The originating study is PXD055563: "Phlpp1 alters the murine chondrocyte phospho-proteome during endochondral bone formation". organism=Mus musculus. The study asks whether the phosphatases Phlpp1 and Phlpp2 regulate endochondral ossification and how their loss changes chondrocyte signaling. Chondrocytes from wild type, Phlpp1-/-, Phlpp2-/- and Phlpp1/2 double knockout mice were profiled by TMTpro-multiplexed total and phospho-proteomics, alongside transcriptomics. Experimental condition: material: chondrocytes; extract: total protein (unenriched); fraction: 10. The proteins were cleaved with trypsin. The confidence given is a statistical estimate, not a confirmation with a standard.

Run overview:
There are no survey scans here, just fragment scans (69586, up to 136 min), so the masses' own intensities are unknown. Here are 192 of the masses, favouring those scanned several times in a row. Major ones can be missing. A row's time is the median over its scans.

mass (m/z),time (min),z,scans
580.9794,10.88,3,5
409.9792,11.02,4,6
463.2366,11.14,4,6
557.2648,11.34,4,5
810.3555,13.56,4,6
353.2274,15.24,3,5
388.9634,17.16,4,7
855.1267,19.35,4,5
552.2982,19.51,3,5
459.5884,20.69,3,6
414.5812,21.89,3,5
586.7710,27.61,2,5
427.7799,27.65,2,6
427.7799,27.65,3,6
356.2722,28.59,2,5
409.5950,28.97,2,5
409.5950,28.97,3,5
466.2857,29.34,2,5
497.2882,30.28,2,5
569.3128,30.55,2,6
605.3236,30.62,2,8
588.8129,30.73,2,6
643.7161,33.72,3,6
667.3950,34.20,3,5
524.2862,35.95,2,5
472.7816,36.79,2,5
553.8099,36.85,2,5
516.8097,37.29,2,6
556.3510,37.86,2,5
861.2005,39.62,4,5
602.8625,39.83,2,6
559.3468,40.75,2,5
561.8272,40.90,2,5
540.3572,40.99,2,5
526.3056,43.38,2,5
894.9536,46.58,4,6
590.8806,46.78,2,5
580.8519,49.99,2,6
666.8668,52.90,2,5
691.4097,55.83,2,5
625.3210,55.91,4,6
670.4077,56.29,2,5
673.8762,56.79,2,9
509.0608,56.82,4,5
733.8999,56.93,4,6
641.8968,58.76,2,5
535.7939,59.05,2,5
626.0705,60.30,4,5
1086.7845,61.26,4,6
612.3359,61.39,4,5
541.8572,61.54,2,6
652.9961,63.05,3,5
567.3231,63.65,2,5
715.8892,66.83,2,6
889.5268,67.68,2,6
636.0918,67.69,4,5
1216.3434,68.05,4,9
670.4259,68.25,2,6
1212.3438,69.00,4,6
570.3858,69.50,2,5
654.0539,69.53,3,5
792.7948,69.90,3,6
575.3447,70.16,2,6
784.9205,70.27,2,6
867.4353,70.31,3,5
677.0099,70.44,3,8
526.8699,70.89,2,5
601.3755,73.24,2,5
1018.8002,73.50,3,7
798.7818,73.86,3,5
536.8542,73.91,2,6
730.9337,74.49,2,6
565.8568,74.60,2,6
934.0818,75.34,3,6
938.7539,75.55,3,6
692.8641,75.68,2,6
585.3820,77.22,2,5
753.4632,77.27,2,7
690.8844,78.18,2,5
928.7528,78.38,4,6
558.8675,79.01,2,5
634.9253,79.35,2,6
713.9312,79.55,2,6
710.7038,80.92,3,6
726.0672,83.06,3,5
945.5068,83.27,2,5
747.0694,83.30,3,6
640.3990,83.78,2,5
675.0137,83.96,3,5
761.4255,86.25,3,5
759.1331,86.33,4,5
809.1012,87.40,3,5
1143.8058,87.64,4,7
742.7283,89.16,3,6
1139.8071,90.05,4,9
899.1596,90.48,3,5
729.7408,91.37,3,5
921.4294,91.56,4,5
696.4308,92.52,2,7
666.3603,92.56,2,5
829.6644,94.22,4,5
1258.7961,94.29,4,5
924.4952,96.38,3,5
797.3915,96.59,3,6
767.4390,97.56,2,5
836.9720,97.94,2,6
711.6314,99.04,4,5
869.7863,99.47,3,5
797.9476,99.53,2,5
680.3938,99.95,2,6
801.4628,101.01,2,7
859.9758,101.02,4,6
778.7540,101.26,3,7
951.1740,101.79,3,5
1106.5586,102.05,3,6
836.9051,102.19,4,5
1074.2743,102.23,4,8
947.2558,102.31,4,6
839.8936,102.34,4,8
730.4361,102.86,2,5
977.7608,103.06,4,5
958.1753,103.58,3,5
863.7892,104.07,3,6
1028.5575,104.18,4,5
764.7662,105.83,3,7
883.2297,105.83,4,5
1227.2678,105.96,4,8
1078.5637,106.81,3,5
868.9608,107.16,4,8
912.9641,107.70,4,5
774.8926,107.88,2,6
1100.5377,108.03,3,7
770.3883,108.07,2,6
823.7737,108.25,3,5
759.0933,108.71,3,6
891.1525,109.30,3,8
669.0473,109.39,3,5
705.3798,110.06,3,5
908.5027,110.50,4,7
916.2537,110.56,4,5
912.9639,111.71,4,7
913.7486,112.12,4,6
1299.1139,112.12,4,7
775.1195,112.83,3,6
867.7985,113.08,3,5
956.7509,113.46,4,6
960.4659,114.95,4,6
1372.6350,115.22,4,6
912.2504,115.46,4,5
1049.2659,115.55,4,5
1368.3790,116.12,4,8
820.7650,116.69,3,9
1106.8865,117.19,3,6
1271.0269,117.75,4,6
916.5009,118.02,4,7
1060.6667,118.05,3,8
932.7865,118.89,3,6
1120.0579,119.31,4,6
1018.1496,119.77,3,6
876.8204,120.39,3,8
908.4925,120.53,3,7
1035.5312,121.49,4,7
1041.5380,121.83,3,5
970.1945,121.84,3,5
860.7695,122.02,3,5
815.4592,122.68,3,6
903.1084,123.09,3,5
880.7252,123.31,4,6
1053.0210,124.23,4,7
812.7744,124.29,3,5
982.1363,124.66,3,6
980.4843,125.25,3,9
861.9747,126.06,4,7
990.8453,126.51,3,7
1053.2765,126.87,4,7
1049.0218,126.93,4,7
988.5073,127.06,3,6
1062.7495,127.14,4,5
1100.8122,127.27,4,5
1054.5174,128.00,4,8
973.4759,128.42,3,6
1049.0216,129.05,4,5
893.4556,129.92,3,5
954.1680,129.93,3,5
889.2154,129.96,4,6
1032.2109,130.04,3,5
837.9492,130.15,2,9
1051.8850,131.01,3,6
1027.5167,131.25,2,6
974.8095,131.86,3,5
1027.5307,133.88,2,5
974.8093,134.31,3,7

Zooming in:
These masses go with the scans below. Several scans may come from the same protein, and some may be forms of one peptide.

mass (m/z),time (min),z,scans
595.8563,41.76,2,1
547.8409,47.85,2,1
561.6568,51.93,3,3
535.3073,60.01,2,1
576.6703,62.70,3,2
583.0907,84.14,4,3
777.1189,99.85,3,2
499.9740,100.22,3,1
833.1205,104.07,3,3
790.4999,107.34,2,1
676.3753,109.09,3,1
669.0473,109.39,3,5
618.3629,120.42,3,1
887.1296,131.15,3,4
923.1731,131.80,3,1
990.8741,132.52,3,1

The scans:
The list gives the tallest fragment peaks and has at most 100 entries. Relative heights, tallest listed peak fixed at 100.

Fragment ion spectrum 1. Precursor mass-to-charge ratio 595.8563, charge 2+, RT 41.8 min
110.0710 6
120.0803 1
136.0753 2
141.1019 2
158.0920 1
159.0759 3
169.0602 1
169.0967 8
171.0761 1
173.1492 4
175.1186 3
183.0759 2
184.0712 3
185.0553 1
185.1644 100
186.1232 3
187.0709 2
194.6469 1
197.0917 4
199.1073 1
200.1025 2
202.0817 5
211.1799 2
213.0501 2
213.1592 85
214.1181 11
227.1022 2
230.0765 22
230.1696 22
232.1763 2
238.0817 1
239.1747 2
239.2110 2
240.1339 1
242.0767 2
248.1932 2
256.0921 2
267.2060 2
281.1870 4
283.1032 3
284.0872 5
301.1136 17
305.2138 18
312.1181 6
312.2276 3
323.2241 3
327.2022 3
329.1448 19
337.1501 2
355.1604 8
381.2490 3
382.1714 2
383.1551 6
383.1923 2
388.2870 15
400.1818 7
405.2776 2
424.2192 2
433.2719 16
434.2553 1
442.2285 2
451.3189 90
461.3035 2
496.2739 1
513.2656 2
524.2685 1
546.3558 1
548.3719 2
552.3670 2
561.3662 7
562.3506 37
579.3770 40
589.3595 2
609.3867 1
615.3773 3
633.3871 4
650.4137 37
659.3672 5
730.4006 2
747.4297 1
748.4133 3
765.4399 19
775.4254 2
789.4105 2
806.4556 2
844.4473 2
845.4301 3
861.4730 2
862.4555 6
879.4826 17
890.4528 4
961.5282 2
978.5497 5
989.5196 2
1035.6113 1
Peaks accounted for: 159.08: DA-28 internal, 185.16: a2, 186.12: VN-28 internal, 187.07: DA internal, 200.10: AQ internal, 202.08: ND-28 internal, 213.16: b2, 214.12: VN internal, 230.08: ND internal, 301.11: NDA internal, 305.21: whole tag, 312.23: b3, 327.20: LVN internal, 329.14: VND internal, 400.18: VNDA internal, 442.23: LVND internal, 451.32: y1, 524.27: b5-17, 561.37: y2-18, 562.35: y2-17, 579.38: y2, 633.39: y3-17, 650.41: y3, 747.43: y4-18, 748.41: y4-17, 765.44: y4, 861.47: y5-18, 862.46: y5-17, 879.48: y5, 961.53: y6-17, 978.55: y6
Candidate sequences:
  VLVNDAQK[TMTpro]	99%

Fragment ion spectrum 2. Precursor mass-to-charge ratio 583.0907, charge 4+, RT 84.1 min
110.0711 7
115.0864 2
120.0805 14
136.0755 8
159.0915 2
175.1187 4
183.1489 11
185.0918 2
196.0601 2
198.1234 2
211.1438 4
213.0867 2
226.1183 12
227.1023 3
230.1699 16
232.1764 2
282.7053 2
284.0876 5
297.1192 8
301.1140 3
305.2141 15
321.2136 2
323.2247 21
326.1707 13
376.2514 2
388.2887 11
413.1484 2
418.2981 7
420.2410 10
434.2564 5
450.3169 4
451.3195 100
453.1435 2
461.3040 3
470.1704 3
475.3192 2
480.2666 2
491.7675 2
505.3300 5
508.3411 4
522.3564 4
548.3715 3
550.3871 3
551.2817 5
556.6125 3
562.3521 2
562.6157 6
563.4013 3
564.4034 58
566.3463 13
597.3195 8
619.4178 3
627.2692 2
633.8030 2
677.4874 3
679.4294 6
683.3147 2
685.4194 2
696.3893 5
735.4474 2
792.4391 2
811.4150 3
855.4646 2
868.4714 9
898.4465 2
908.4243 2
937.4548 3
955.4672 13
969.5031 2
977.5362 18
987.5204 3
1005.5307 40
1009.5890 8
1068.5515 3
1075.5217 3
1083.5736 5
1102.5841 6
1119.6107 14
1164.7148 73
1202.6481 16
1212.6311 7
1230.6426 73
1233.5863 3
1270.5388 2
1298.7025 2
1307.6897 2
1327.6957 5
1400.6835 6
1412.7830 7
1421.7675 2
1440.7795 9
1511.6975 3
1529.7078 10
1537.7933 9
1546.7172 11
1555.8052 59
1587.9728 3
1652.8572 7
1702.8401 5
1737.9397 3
Peaks accounted for: 110.07: Imm-H, 120.08: Imm-F, 183.15: PI-28 internal, 185.09: DP-28 internal, 198.12: PQ-28 internal, 211.14: PI internal, 213.09: DP internal, 226.12: PQ internal, 282.71: y2^2+, 305.21: whole tag, 326.17: PID internal, 451.32: y1, 551.28: PQPID internal, 564.40: y2, 677.49: y3, 868.47: b5, 977.54: a6, 987.52: b6-18, 1005.53: b6, 1102.58: b7, 1202.65: a8, 1212.63: b8-18, 1230.64: b8, 1327.70: b9, 1412.78: a10, 1440.78: b10, 1537.79: b11-18, 1555.81: b11, 1652.86: b12
Candidate sequences:
  [TMTpro]-FTISDHPQPIDPLLK[TMTpro]	99%

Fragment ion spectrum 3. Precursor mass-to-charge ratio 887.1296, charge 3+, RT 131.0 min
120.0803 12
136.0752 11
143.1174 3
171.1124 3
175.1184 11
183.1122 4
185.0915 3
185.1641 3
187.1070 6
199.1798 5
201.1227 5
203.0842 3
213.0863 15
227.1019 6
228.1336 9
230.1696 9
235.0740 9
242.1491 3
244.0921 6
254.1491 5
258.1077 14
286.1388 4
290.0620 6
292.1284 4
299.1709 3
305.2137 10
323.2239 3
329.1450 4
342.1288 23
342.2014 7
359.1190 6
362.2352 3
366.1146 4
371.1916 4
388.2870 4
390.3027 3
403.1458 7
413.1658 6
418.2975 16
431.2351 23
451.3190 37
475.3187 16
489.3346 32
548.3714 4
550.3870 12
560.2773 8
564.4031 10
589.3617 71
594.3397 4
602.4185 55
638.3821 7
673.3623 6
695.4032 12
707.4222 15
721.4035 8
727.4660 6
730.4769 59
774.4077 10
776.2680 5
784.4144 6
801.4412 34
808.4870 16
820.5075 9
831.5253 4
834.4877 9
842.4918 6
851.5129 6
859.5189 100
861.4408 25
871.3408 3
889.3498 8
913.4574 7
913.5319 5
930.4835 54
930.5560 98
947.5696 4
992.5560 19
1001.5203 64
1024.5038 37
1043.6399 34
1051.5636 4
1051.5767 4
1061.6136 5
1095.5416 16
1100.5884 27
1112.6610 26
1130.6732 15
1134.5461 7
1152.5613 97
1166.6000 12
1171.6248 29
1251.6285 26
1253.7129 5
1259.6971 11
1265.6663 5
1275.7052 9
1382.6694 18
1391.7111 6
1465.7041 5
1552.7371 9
Peaks accounted for: 136.08: Imm-Y, 175.12: y1, 183.11: LS-18 internal, 201.12: LS internal, 228.13: VGA internal, 235.07: SM[Oxidation] internal, 242.15: IQ internal, 258.11: QE internal, 292.13: GAY internal, 305.21: whole tag, 329.15: QEA internal, 366.11: SM[Oxidation]M internal, 371.19: IQE internal, 390.30: a1, 418.30: b1, 431.24: y4, 489.33: b2, 560.28: y5, 602.42: b3, 673.36: y6, 730.48: b4, 774.41: y7, 831.53: a5, 842.49: b5-17, 859.52: b5, 861.44: y8, 913.53: b6-17, 930.56: b6, 1024.50: y9, 1043.64: b7, 1095.54: y10, 1112.66: b8-18, 1130.67: b8, 1134.55: y11-18, 1152.56: y11, 1251.63: y12, 1259.70: b9-18, 1382.67: y13, 1391.71: b10-17, 1465.70: y14-64, 1552.74: y15-64
Candidate sequences:
  [TMTpro]-LAIQEALSM[Oxidation]MVGAYSTLEGAQR	98%

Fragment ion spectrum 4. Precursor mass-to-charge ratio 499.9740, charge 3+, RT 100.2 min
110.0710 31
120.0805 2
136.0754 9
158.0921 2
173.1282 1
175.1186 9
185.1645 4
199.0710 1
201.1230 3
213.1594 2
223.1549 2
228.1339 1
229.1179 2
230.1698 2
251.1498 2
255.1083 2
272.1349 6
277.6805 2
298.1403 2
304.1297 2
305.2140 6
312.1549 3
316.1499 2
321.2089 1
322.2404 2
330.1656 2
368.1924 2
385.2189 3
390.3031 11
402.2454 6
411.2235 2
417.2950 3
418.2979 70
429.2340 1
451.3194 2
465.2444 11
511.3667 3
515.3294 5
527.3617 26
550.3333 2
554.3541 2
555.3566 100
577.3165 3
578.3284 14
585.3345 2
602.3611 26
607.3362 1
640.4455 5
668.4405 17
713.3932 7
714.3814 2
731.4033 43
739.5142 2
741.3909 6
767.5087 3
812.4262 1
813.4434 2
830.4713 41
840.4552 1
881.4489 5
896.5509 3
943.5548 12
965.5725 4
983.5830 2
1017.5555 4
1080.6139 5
Peaks accounted for: 110.07: Imm-H, 158.09: y1-17, 173.13: SL-28 internal, 175.12: y1, 185.16: LV-28 internal, 201.12: SL internal, 213.16: LV internal, 223.15: HL-28 internal, 228.13: LN internal, 229.12: VE internal, 251.15: HL internal, 272.13: y2-17, 298.14: VES-18 internal, 305.21: whole tag, 312.15: ESL-18 internal, 316.15: VES internal, 330.17: ESL internal, 385.22: y3-17, 390.30: a1, 402.25: y3, 418.30: b1, 429.23: LVES internal, 515.33: y4, 527.36: a2, 555.36: b2, 585.33: y5-17, 602.36: y5, 640.45: a3, 668.44: b3, 713.39: y6-18, 714.38: y6-17, 731.40: y6, 739.51: a4, 767.51: b4, 813.44: y7-17, 830.47: y7, 896.55: b5, 943.55: y8, 965.57: b6-18, 983.58: b6, 1080.61: y9
Candidate sequences:
  [TMTpro]-LHLVESLLNR	99%

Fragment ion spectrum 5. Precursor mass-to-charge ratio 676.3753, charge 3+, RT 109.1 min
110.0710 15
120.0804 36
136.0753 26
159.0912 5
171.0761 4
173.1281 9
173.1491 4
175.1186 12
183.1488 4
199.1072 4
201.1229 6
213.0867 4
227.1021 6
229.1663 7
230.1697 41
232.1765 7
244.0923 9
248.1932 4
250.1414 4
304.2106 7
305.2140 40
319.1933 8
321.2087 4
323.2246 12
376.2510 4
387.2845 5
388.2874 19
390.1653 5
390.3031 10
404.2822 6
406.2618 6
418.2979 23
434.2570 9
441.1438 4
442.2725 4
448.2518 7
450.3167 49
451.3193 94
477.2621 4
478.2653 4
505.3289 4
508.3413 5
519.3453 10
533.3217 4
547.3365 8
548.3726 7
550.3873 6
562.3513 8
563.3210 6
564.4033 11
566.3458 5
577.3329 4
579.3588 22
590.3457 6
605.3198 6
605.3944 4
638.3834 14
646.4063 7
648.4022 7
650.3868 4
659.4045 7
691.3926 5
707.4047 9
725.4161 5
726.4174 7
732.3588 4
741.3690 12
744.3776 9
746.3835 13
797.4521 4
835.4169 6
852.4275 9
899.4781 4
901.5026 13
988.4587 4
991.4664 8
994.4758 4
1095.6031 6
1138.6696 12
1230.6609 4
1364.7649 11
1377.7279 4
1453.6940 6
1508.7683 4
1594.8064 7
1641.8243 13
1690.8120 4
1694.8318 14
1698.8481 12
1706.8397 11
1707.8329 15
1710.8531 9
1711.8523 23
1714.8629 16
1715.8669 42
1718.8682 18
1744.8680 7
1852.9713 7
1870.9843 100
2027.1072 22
Peaks accounted for: 120.08: Imm-F, 305.21: whole tag, 390.30: a1, 418.30: b1, 451.32: y1, 519.35: b2, 564.40: y2, 650.39: b3, 797.45: b4, 1230.66: y8, 1377.73: y9, 1508.77: y10, 2027.11: prec
Candidate sequences:
  [TMTpro]-LTMFLTDSNNIK[TMTpro] + a sodium ion in place of a proton (+21.982 Da) (site open)	90%

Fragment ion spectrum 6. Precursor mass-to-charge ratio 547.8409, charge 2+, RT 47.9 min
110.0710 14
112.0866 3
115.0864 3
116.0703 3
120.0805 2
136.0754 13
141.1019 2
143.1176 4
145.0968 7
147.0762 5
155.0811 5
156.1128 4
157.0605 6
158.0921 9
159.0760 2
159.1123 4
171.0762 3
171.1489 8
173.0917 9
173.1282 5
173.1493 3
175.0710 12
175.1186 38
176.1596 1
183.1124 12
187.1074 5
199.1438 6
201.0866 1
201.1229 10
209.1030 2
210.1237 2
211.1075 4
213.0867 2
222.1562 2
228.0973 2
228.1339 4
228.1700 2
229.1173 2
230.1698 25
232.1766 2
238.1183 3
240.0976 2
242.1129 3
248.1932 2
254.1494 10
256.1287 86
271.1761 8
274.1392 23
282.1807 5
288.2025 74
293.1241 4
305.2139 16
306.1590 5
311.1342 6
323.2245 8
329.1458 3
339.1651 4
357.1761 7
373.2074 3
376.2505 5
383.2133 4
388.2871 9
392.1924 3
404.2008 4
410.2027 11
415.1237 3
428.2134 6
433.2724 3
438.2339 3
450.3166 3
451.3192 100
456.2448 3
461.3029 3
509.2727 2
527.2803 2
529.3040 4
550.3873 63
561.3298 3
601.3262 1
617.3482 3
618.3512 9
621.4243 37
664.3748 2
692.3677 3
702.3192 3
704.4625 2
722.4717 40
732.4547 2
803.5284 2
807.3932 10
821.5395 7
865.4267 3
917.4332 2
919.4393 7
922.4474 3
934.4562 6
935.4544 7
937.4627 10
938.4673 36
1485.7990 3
Peaks accounted for: 145.10: TA-28 internal, 147.08: a2, 155.08: TA-18 internal, 157.06: b2-18, 159.11: SV-28 internal, 171.15: VV-28 internal, 173.09: TA internal, 173.13: VT-28 internal, 175.07: b2, 183.11: VT-18 internal, 187.11: SV internal, 199.14: VV internal, 201.12: VT internal, 256.13: b3-18, 274.14: b3, 305.21: whole tag, 373.21: b4, 451.32: y1, 456.24: b5-18, 527.28: b6-18, 550.39: y2, 621.42: y3, 704.46: y4-18, 722.47: y4, 803.53: y5-18, 821.54: y5
Candidate sequences:
  SSVVTAVK[TMTpro]	99%

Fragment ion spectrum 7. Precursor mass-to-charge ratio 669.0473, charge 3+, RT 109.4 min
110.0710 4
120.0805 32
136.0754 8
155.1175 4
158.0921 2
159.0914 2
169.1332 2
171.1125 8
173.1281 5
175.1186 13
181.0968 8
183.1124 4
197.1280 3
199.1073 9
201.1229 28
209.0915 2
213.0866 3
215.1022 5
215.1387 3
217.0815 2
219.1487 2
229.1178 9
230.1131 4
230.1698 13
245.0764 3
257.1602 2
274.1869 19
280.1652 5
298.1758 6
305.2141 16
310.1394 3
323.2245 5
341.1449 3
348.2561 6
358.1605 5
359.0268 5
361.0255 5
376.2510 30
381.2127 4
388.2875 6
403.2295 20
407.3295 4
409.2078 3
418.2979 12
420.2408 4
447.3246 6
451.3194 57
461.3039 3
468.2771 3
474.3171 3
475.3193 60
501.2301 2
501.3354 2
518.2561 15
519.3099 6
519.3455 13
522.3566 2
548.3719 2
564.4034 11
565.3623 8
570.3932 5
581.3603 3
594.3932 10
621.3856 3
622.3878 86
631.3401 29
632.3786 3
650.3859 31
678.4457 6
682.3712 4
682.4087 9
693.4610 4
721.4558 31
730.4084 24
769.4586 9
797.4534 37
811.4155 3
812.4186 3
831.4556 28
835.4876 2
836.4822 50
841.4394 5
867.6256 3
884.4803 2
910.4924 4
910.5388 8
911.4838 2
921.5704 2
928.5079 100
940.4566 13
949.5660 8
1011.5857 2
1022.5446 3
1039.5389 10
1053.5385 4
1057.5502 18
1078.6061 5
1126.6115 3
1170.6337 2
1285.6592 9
Compared with scan 5, this peptide measures about 21.98 Da lighter. The peaks in common include that scan's b1, b2, b3, b4, y1 and y2.
Peaks accounted for: 120.08: Imm-F, 305.21: whole tag, 418.30: b1, 451.32: y1, 501.34: b2-18, 519.35: b2, 564.40: y2, 622.39: a3, 632.38: b3-18, 650.39: b3, 678.45: y3, 769.46: a4, 797.45: b4, 910.54: b5, 1011.59: b6, 1126.61: b7
Candidate sequences:
  [TMTpro]-LTMFLTDSNNIK[TMTpro]	99%

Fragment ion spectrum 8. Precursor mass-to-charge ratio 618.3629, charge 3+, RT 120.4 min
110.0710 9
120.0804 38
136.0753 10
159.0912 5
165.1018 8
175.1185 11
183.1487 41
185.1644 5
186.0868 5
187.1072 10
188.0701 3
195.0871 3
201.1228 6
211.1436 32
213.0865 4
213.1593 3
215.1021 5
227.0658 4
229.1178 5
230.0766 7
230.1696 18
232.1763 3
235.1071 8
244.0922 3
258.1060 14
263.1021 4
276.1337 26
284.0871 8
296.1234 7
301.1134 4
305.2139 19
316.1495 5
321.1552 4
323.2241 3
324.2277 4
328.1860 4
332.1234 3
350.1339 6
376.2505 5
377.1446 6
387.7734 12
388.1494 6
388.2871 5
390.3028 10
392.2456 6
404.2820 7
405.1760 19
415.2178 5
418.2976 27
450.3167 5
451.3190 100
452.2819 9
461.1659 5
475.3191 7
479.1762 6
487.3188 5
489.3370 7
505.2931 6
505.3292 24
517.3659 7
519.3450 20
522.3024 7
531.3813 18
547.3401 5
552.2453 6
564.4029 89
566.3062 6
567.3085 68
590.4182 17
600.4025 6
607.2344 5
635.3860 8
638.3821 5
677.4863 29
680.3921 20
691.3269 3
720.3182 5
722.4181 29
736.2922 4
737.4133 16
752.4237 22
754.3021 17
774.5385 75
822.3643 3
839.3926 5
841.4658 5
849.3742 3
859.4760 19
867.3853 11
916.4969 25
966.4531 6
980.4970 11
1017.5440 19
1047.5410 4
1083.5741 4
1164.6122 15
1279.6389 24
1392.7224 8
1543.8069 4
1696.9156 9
Peaks accounted for: 120.08: Imm-F, 276.13: b2, 305.21: whole tag, 316.15: SDI internal, 324.23: IPL internal, 328.19: DIV internal, 332.12: FSD-18 internal, 350.13: FSD internal, 387.77: y4^2+, 388.15: b3-17, 405.18: b3, 415.22: SDIV internal, 451.32: y1, 479.18: EFSD internal, 552.25: b4, 564.40: y2, 677.49: y3, 736.29: b6-18, 754.30: b6, 774.54: y4, 839.39: a7, 849.37: b7-18, 867.39: b7, 966.45: b8
Candidate sequences:
  FQEFSDIVIPLIK[TMTpro]	99%

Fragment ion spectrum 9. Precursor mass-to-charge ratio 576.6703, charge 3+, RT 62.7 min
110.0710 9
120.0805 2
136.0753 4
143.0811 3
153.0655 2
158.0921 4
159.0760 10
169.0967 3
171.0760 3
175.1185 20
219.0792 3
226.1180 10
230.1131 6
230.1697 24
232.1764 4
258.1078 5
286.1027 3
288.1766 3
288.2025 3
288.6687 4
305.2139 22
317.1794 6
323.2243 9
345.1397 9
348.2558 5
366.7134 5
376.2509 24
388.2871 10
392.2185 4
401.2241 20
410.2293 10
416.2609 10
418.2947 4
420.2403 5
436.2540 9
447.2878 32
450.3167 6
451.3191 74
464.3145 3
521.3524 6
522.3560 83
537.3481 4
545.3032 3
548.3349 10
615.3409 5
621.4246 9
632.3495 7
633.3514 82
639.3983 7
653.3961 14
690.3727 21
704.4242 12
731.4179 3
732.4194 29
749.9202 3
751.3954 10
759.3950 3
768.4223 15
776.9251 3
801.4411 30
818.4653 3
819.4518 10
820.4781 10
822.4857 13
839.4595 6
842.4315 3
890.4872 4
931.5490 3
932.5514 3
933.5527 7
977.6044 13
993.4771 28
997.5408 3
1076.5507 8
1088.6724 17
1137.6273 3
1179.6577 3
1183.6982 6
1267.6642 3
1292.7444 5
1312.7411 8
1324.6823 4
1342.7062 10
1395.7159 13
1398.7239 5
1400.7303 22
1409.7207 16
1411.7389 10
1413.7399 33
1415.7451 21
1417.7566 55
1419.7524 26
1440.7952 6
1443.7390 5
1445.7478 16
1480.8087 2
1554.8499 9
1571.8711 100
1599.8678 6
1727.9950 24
Peaks accounted for: 158.09: y1-17, 175.12: y1, 288.20: y2, 305.21: whole tag, 416.26: y3, 436.25: b1, 545.30: y4, 751.40: b4, 977.60: y5, 1179.66: y7, 1183.70: b5, 1292.74: y8, 1312.74: b6, 1440.80: b7, 1728.00: prec
Candidate sequences:
  [TMTpro]-MLSDK[TMTpro]EQLR	90%

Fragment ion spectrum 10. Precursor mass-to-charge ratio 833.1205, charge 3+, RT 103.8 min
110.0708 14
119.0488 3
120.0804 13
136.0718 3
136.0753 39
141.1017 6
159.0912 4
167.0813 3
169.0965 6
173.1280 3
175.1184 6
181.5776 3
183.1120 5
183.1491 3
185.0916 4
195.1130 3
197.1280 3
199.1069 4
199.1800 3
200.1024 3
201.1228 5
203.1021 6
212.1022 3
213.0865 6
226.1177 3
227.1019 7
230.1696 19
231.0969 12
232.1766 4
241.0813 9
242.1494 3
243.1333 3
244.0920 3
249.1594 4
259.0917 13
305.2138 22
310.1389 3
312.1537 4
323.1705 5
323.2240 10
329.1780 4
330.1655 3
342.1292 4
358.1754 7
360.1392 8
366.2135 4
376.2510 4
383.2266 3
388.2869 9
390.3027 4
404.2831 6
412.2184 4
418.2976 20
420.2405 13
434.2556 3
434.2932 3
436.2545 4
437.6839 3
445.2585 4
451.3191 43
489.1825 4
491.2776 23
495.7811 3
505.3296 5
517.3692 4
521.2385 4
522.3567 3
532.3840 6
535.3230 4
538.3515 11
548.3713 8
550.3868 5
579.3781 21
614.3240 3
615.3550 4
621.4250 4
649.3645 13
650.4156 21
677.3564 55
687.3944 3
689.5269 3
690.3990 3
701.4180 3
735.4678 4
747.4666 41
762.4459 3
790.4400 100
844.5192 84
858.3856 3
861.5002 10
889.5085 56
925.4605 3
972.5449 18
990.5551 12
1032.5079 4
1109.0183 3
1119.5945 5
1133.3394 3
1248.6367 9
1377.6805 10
Peaks accounted for: 136.08: Imm-Y, 141.10: PA-28 internal, 159.09: Imm-W, 169.10: PA internal, 173.13: VT-28 internal, 183.11: VT-18 internal, 195.11: PP internal, 200.10: AGA internal, 201.12: VT internal, 203.10: TE-28 internal, 213.09: TE-18 internal, 226.12: PAG internal, 231.10: TE internal, 241.08: EE-18 internal, 259.09: EE internal, 305.21: whole tag, 312.15: VTE-18 internal, 323.17: PPAG internal, 330.17: VTE internal, 342.13: TEE-18 internal, 360.14: TEE internal, 420.24: b1, 434.29: y1-17, 451.32: y1, 489.18: TEEE internal, 491.28: b2, 505.33: y2-17, 522.36: y2, 579.38: y3, 649.36: a3, 650.42: y4, 677.36: b3, 747.47: y5, 762.45: a4, 790.44: b4, 844.52: y6, 889.51: b5, 972.54: b6-18, 990.56: b6, 1119.59: b7, 1248.64: b8, 1377.68: b9
Candidate sequences:
  [TMTpro]-DAWLVTEEEYIPPAGAK[TMTpro]	99%

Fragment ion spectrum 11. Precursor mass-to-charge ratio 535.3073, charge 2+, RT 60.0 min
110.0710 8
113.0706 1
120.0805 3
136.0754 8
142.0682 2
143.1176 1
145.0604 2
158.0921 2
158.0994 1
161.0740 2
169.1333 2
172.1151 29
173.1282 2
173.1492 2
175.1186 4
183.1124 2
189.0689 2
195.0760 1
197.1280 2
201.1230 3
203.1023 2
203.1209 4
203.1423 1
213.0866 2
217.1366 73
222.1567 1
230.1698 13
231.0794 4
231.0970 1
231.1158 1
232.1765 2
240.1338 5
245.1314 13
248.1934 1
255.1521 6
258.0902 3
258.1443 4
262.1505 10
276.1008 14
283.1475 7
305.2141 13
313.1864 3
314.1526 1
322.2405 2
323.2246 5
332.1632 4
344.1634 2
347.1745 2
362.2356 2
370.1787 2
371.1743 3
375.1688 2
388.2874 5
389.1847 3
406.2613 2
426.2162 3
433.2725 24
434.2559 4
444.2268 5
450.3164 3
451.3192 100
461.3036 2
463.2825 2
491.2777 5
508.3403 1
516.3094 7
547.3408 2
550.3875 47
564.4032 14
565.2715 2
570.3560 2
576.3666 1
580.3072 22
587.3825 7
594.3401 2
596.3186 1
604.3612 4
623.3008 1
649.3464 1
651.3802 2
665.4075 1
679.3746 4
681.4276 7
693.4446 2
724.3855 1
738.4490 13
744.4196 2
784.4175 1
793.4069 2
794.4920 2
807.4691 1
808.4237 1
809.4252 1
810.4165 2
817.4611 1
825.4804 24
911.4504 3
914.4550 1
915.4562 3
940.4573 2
Peaks accounted for: 145.06: SG internal, 161.07: GM-28 internal, 173.13: LS-28 internal, 183.11: LS-18 internal, 189.07: GM internal, 201.12: LS internal, 203.12: MV-28 internal, 217.14: a2, 231.12: MV internal, 240.13: LSG-18 internal, 245.13: b2, 258.09: SGM-18 internal, 258.14: LSG internal, 276.10: SGM internal, 305.21: whole tag, 314.15: b3-18, 332.16: b3, 371.17: b4-18, 375.17: SGMV internal, 389.18: b4, 451.32: y1, 550.39: y2, 681.43: y3, 738.45: y4, 807.47: y5-18, 825.48: y5
Candidate sequences:
  MLSGMVK[TMTpro]	95%

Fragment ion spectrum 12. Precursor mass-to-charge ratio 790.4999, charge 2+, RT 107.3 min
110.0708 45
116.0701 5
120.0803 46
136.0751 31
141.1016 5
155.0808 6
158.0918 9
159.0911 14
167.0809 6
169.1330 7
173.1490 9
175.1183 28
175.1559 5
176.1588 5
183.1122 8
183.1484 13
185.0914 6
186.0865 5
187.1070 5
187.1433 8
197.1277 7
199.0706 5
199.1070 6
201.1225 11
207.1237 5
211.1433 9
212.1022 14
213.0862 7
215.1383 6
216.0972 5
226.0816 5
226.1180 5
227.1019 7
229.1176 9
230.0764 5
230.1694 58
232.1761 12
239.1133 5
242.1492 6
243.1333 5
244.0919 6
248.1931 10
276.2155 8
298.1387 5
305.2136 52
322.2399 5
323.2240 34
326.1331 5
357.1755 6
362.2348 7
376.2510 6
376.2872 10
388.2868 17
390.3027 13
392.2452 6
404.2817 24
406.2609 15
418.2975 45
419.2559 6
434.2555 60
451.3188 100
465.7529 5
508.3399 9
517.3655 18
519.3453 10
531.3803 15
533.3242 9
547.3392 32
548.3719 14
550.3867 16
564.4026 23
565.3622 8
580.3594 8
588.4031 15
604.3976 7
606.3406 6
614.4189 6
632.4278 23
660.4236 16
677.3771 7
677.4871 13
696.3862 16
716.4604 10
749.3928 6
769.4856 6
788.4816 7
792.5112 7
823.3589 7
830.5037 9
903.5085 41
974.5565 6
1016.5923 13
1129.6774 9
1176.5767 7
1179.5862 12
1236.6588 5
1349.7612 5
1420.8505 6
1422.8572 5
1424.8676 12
Peaks accounted for: 305.21: whole tag, 357.18: LQD internal, 406.26: a1, 434.26: b1, 451.32: y1, 519.35: a2, 547.34: b2, 564.40: y2, 565.36: y7-17^2+, 632.43: a3, 660.42: b3, 677.49: y3, 788.48: b4, 792.51: y4, 903.51: b5, 1016.59: b6, 1129.68: b7
Candidate sequences:
  [TMTpro]-EILQDLIK[TMTpro]	99%

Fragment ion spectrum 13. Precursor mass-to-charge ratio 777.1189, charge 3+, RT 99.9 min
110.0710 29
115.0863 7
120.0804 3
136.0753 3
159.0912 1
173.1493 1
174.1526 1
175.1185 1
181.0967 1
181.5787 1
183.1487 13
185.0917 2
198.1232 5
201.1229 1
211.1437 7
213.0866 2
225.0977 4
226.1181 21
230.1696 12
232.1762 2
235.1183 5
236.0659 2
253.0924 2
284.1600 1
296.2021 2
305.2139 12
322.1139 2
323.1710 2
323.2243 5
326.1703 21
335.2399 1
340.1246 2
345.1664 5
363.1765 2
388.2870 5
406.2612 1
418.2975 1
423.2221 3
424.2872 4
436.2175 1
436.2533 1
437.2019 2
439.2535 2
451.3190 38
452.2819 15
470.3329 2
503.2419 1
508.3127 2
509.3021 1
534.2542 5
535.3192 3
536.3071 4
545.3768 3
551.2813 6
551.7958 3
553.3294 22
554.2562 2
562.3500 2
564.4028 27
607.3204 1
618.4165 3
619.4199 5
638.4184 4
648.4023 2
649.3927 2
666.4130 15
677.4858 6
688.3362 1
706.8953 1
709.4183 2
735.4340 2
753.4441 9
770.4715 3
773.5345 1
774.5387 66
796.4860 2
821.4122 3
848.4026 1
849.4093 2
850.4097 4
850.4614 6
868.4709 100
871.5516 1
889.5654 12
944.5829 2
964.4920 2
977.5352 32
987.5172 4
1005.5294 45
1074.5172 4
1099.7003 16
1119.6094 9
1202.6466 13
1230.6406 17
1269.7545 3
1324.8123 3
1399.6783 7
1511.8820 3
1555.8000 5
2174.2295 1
The same neutral mass as scan 2, in a different charge state, but 16 min later. The peaks in common include scan 2's b5, b6, b8, b11, y1, y2 and y3.
Peaks accounted for: 110.07: Imm-H, 120.08: Imm-F, 183.15: PI-28 internal, 185.09: DP-28 internal, 198.12: PQ-28 internal, 201.12: IS internal, 211.14: PI internal, 213.09: DP internal, 225.10: DH-28 internal, 226.12: PQ internal, 235.12: HP internal, 253.09: DH internal, 305.21: whole tag, 322.11: SDH-18 internal, 323.17: PQP internal, 326.17: PID internal, 340.12: SDH internal, 363.18: HPQ internal, 423.22: PIDP internal, 424.29: a1, 436.25: PQPI internal, 439.25: IDPL internal, 451.32: y1, 452.28: b1, 535.32: b2-18, 536.31: PIDPL internal, 551.28: PQPID internal, 551.80: b7^2+, 553.33: b2, 564.40: y2, 638.42: a3, 648.40: b3-18, 649.39: PIDPLL internal, 666.41: b3, 677.49: y3, 735.43: b4-18, 753.44: b4, 774.54: y4, 850.46: b5-18, 868.47: b5, 871.55: y5-18, 889.57: y5, 977.54: a6, 987.52: b6-18, 1005.53: b6, 1099.70: y7, 1202.65: a8, 1230.64: b8, 1324.81: y9, 1555.80: b11
Candidate sequences:
  [TMTpro]-FTISDHPQPIDPLLK[TMTpro]	99%

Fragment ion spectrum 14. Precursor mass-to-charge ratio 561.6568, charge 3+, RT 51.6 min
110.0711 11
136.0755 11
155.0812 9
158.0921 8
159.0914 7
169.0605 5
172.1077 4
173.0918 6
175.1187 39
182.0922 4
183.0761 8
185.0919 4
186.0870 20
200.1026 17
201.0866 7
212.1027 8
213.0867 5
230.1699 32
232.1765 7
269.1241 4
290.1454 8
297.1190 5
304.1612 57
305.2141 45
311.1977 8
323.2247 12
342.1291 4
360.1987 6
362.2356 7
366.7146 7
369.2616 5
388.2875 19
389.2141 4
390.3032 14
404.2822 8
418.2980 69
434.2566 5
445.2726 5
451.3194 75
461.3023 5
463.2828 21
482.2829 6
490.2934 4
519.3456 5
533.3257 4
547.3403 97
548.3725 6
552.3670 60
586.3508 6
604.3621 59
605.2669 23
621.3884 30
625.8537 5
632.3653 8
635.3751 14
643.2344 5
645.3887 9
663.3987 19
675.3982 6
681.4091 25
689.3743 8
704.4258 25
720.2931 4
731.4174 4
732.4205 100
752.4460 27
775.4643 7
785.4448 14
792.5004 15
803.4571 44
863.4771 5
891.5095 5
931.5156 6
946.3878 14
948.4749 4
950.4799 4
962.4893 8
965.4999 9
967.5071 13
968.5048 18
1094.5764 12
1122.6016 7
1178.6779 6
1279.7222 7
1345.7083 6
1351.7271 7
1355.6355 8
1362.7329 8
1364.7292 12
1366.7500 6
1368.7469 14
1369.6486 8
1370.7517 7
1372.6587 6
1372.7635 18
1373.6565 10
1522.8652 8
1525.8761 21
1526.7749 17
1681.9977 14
Peaks accounted for: 158.09: GQ-28 internal, 172.11: QA-28 internal, 173.09: AE-28 internal, 183.08: AE-18 internal, 186.09: GQ internal, 200.10: QA internal, 201.09: AE internal, 305.21: whole tag, 390.30: a1, 418.30: b1, 451.32: y1, 519.35: a2, 547.34: b2, 552.37: y2, 586.35: b3-18, 604.36: b3, 663.40: y3-18, 681.41: y3, 704.43: a4, 732.42: b4, 752.45: y4, 775.46: a5, 785.44: b5-18, 803.46: b5, 863.48: y5-17, 931.52: b6
Candidate sequences:
  [TMTpro]-LEGQAQAETK[TMTpro]	99%

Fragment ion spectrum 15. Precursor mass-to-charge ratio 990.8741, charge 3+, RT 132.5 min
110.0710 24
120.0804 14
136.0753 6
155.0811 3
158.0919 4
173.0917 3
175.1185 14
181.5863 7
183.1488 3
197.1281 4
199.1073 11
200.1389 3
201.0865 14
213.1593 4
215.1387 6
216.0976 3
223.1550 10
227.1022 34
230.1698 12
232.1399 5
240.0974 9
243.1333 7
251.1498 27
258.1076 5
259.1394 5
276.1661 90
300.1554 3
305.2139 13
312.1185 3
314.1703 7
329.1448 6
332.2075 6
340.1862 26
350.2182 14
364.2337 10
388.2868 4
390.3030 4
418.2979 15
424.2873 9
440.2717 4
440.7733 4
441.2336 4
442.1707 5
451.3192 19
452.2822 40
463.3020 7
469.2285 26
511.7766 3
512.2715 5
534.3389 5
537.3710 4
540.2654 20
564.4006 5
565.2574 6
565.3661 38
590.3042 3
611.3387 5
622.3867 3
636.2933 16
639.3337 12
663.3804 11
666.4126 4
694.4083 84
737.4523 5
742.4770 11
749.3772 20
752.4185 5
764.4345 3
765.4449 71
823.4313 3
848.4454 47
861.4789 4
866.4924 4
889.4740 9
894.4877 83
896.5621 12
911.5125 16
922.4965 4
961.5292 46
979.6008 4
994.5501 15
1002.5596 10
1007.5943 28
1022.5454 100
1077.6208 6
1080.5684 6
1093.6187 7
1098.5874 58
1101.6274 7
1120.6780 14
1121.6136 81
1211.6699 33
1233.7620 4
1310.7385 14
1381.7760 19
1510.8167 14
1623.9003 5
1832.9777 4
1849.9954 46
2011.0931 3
Peaks accounted for: 110.07: Imm-H, 120.08: Imm-F, 158.09: y1-17, 173.09: EA-28 internal, 175.12: y1, 197.13: VP internal, 199.11: PE-28 internal, 201.09: EA internal, 213.16: VL internal, 215.14: IE-28 internal, 223.16: LH-28 internal, 227.10: PE internal, 240.10: EQ-18 internal, 243.13: IE internal, 251.15: LH internal, 258.11: EQ internal, 259.14: y2-17, 276.17: y2, 300.16: EAV internal, 305.21: whole tag, 314.17: IEA internal, 329.14: AEQ internal, 340.19: PEL internal, 350.22: VLH internal, 364.23: LHL internal, 424.29: a1, 452.28: b1, 463.30: VLHL internal, 469.23: PELE internal, 537.37: a2, 540.27: PELEA internal, 565.26: y5, 565.37: b2, 636.29: y6, 639.33: PELEAV internal, 666.41: a3, 694.41: b3, 737.45: a4, 749.38: y7, 765.44: b4, 848.45: y8, 866.49: a5, 894.49: b5, 961.53: y9, 994.55: a6, 1022.55: b6, 1080.57: y10-18, 1093.62: a7, 1098.59: y10, 1121.61: b7, 1211.67: y11, 1310.74: y12, 1381.78: y13, 1510.82: y14, 1623.90: y15, 1832.98: y17-17, 1850.00: y17
Candidate sequences:
  [TMTpro]-FIEAEQVPELEAVLHLVIASSDTR	99%

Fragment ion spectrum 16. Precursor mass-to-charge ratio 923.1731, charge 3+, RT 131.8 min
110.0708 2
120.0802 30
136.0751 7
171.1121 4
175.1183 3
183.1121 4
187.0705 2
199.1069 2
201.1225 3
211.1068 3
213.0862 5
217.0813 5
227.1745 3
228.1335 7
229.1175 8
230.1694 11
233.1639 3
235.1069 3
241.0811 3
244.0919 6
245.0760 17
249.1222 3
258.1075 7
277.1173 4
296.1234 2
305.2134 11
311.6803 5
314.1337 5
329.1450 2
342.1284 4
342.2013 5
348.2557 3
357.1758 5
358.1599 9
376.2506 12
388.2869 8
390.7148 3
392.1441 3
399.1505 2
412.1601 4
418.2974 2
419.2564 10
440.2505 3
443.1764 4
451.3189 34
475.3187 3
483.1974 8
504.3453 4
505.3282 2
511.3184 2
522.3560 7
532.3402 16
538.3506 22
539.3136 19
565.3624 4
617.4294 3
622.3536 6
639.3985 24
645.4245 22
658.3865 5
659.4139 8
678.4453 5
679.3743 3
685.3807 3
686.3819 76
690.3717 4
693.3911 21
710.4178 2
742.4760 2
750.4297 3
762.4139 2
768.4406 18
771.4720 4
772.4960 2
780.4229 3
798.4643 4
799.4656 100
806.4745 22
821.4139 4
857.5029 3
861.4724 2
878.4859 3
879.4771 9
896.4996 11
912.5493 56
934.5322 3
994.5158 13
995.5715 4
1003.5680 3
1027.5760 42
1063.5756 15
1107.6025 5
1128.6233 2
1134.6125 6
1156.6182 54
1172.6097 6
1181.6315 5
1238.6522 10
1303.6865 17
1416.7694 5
Peaks accounted for: 120.08: Imm-F, 136.08: Imm-Y, 171.11: LG internal, 187.07: GE internal, 201.12: LD-28 internal, 217.08: DE-28 internal, 227.17: IL internal, 228.13: VQ internal, 229.12: LD internal, 244.09: GGE internal, 245.08: DE internal, 249.12: EF-28 internal, 258.11: QE internal, 277.12: EF internal, 305.21: whole tag, 342.20: ILD internal, 348.26: a1, 357.18: EVQ internal, 358.16: LDE internal, 376.25: b1, 392.14: DEF internal, 451.32: y1, 511.32: a2, 538.35: y2, 539.31: b2, 639.40: y3, 658.39: a3, 686.38: b3, 750.43: y4-18, 768.44: y4, 771.47: a4, 799.47: b4, 878.49: y5-18, 879.48: y5-17, 896.50: y5, 912.55: b5, 995.57: y6, 1027.58: b6, 1128.62: a7, 1156.62: b7, 1181.63: y8, 1238.65: y9, 1303.69: b8, 1416.77: b9
Candidate sequences:
  [TMTpro]-AYFILDEFLLGGEVQETSK[TMTpro]	99%

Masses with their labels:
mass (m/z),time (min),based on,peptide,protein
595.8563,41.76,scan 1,VLVNDAQK[TMTpro],Trim28
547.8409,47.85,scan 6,SSVVTAVK[TMTpro],Cand1
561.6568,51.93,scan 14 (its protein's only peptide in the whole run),[TMTpro]-LEGQAQAETK[TMTpro],Pes1 (rests on one peptide)
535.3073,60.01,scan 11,MLSGMVK[TMTpro],Kars1
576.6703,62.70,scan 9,[TMTpro]-MLSDK[TMTpro]EQLR,Cand1
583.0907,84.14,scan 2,[TMTpro]-FTISDHPQPIDPLLK[TMTpro],Cand1
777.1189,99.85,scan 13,[TMTpro]-FTISDHPQPIDPLLK[TMTpro],Cand1
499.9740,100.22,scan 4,[TMTpro]-LHLVESLLNR,Ecpas
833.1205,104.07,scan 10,[TMTpro]-DAWLVTEEEYIPPAGAK[TMTpro],Ecpas
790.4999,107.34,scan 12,[TMTpro]-EILQDLIK[TMTpro],Ecpas
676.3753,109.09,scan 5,[TMTpro]-LTMFLTDSNNIK[TMTpro] + a sodium ion in place of a proton (+21.982 Da) (site open),Kars1
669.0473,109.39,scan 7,[TMTpro]-LTMFLTDSNNIK[TMTpro],Kars1
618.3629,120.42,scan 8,FQEFSDIVIPLIK[TMTpro],Ecpas
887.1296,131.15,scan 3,[TMTpro]-LAIQEALSM[Oxidation]MVGAYSTLEGAQR,Ecpas
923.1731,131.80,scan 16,[TMTpro]-AYFILDEFLLGGEVQETSK[TMTpro],Ap1s2
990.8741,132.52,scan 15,[TMTpro]-FIEAEQVPELEAVLHLVIASSDTR,Ecpas

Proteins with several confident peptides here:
- Scans 2, 6, 9 and 13: 3 peptides of Cullin-associated NEDD8-dissociated protein 1 (Cand1, Q6ZQ38). These scans cover residues 95-103 and 983-1005 of its 1230 residues.
- Scans 3, 4, 8, 10, 12 and 15: 6 peptides of Proteasome adapter and scaffold protein ECM29 (Ecpas, Q6PDI5). These scans cover residues 245-268, 452-473, 833-842, 913-929, 1157-1164 and 1646-1658 of its 1840 residues.
- Scans 5, 7 and 11: 2 peptides of Lysine--tRNA ligase (Kars1, Q99MN1). These scans cover residues 355-361 and 552-563 of its 595 residues.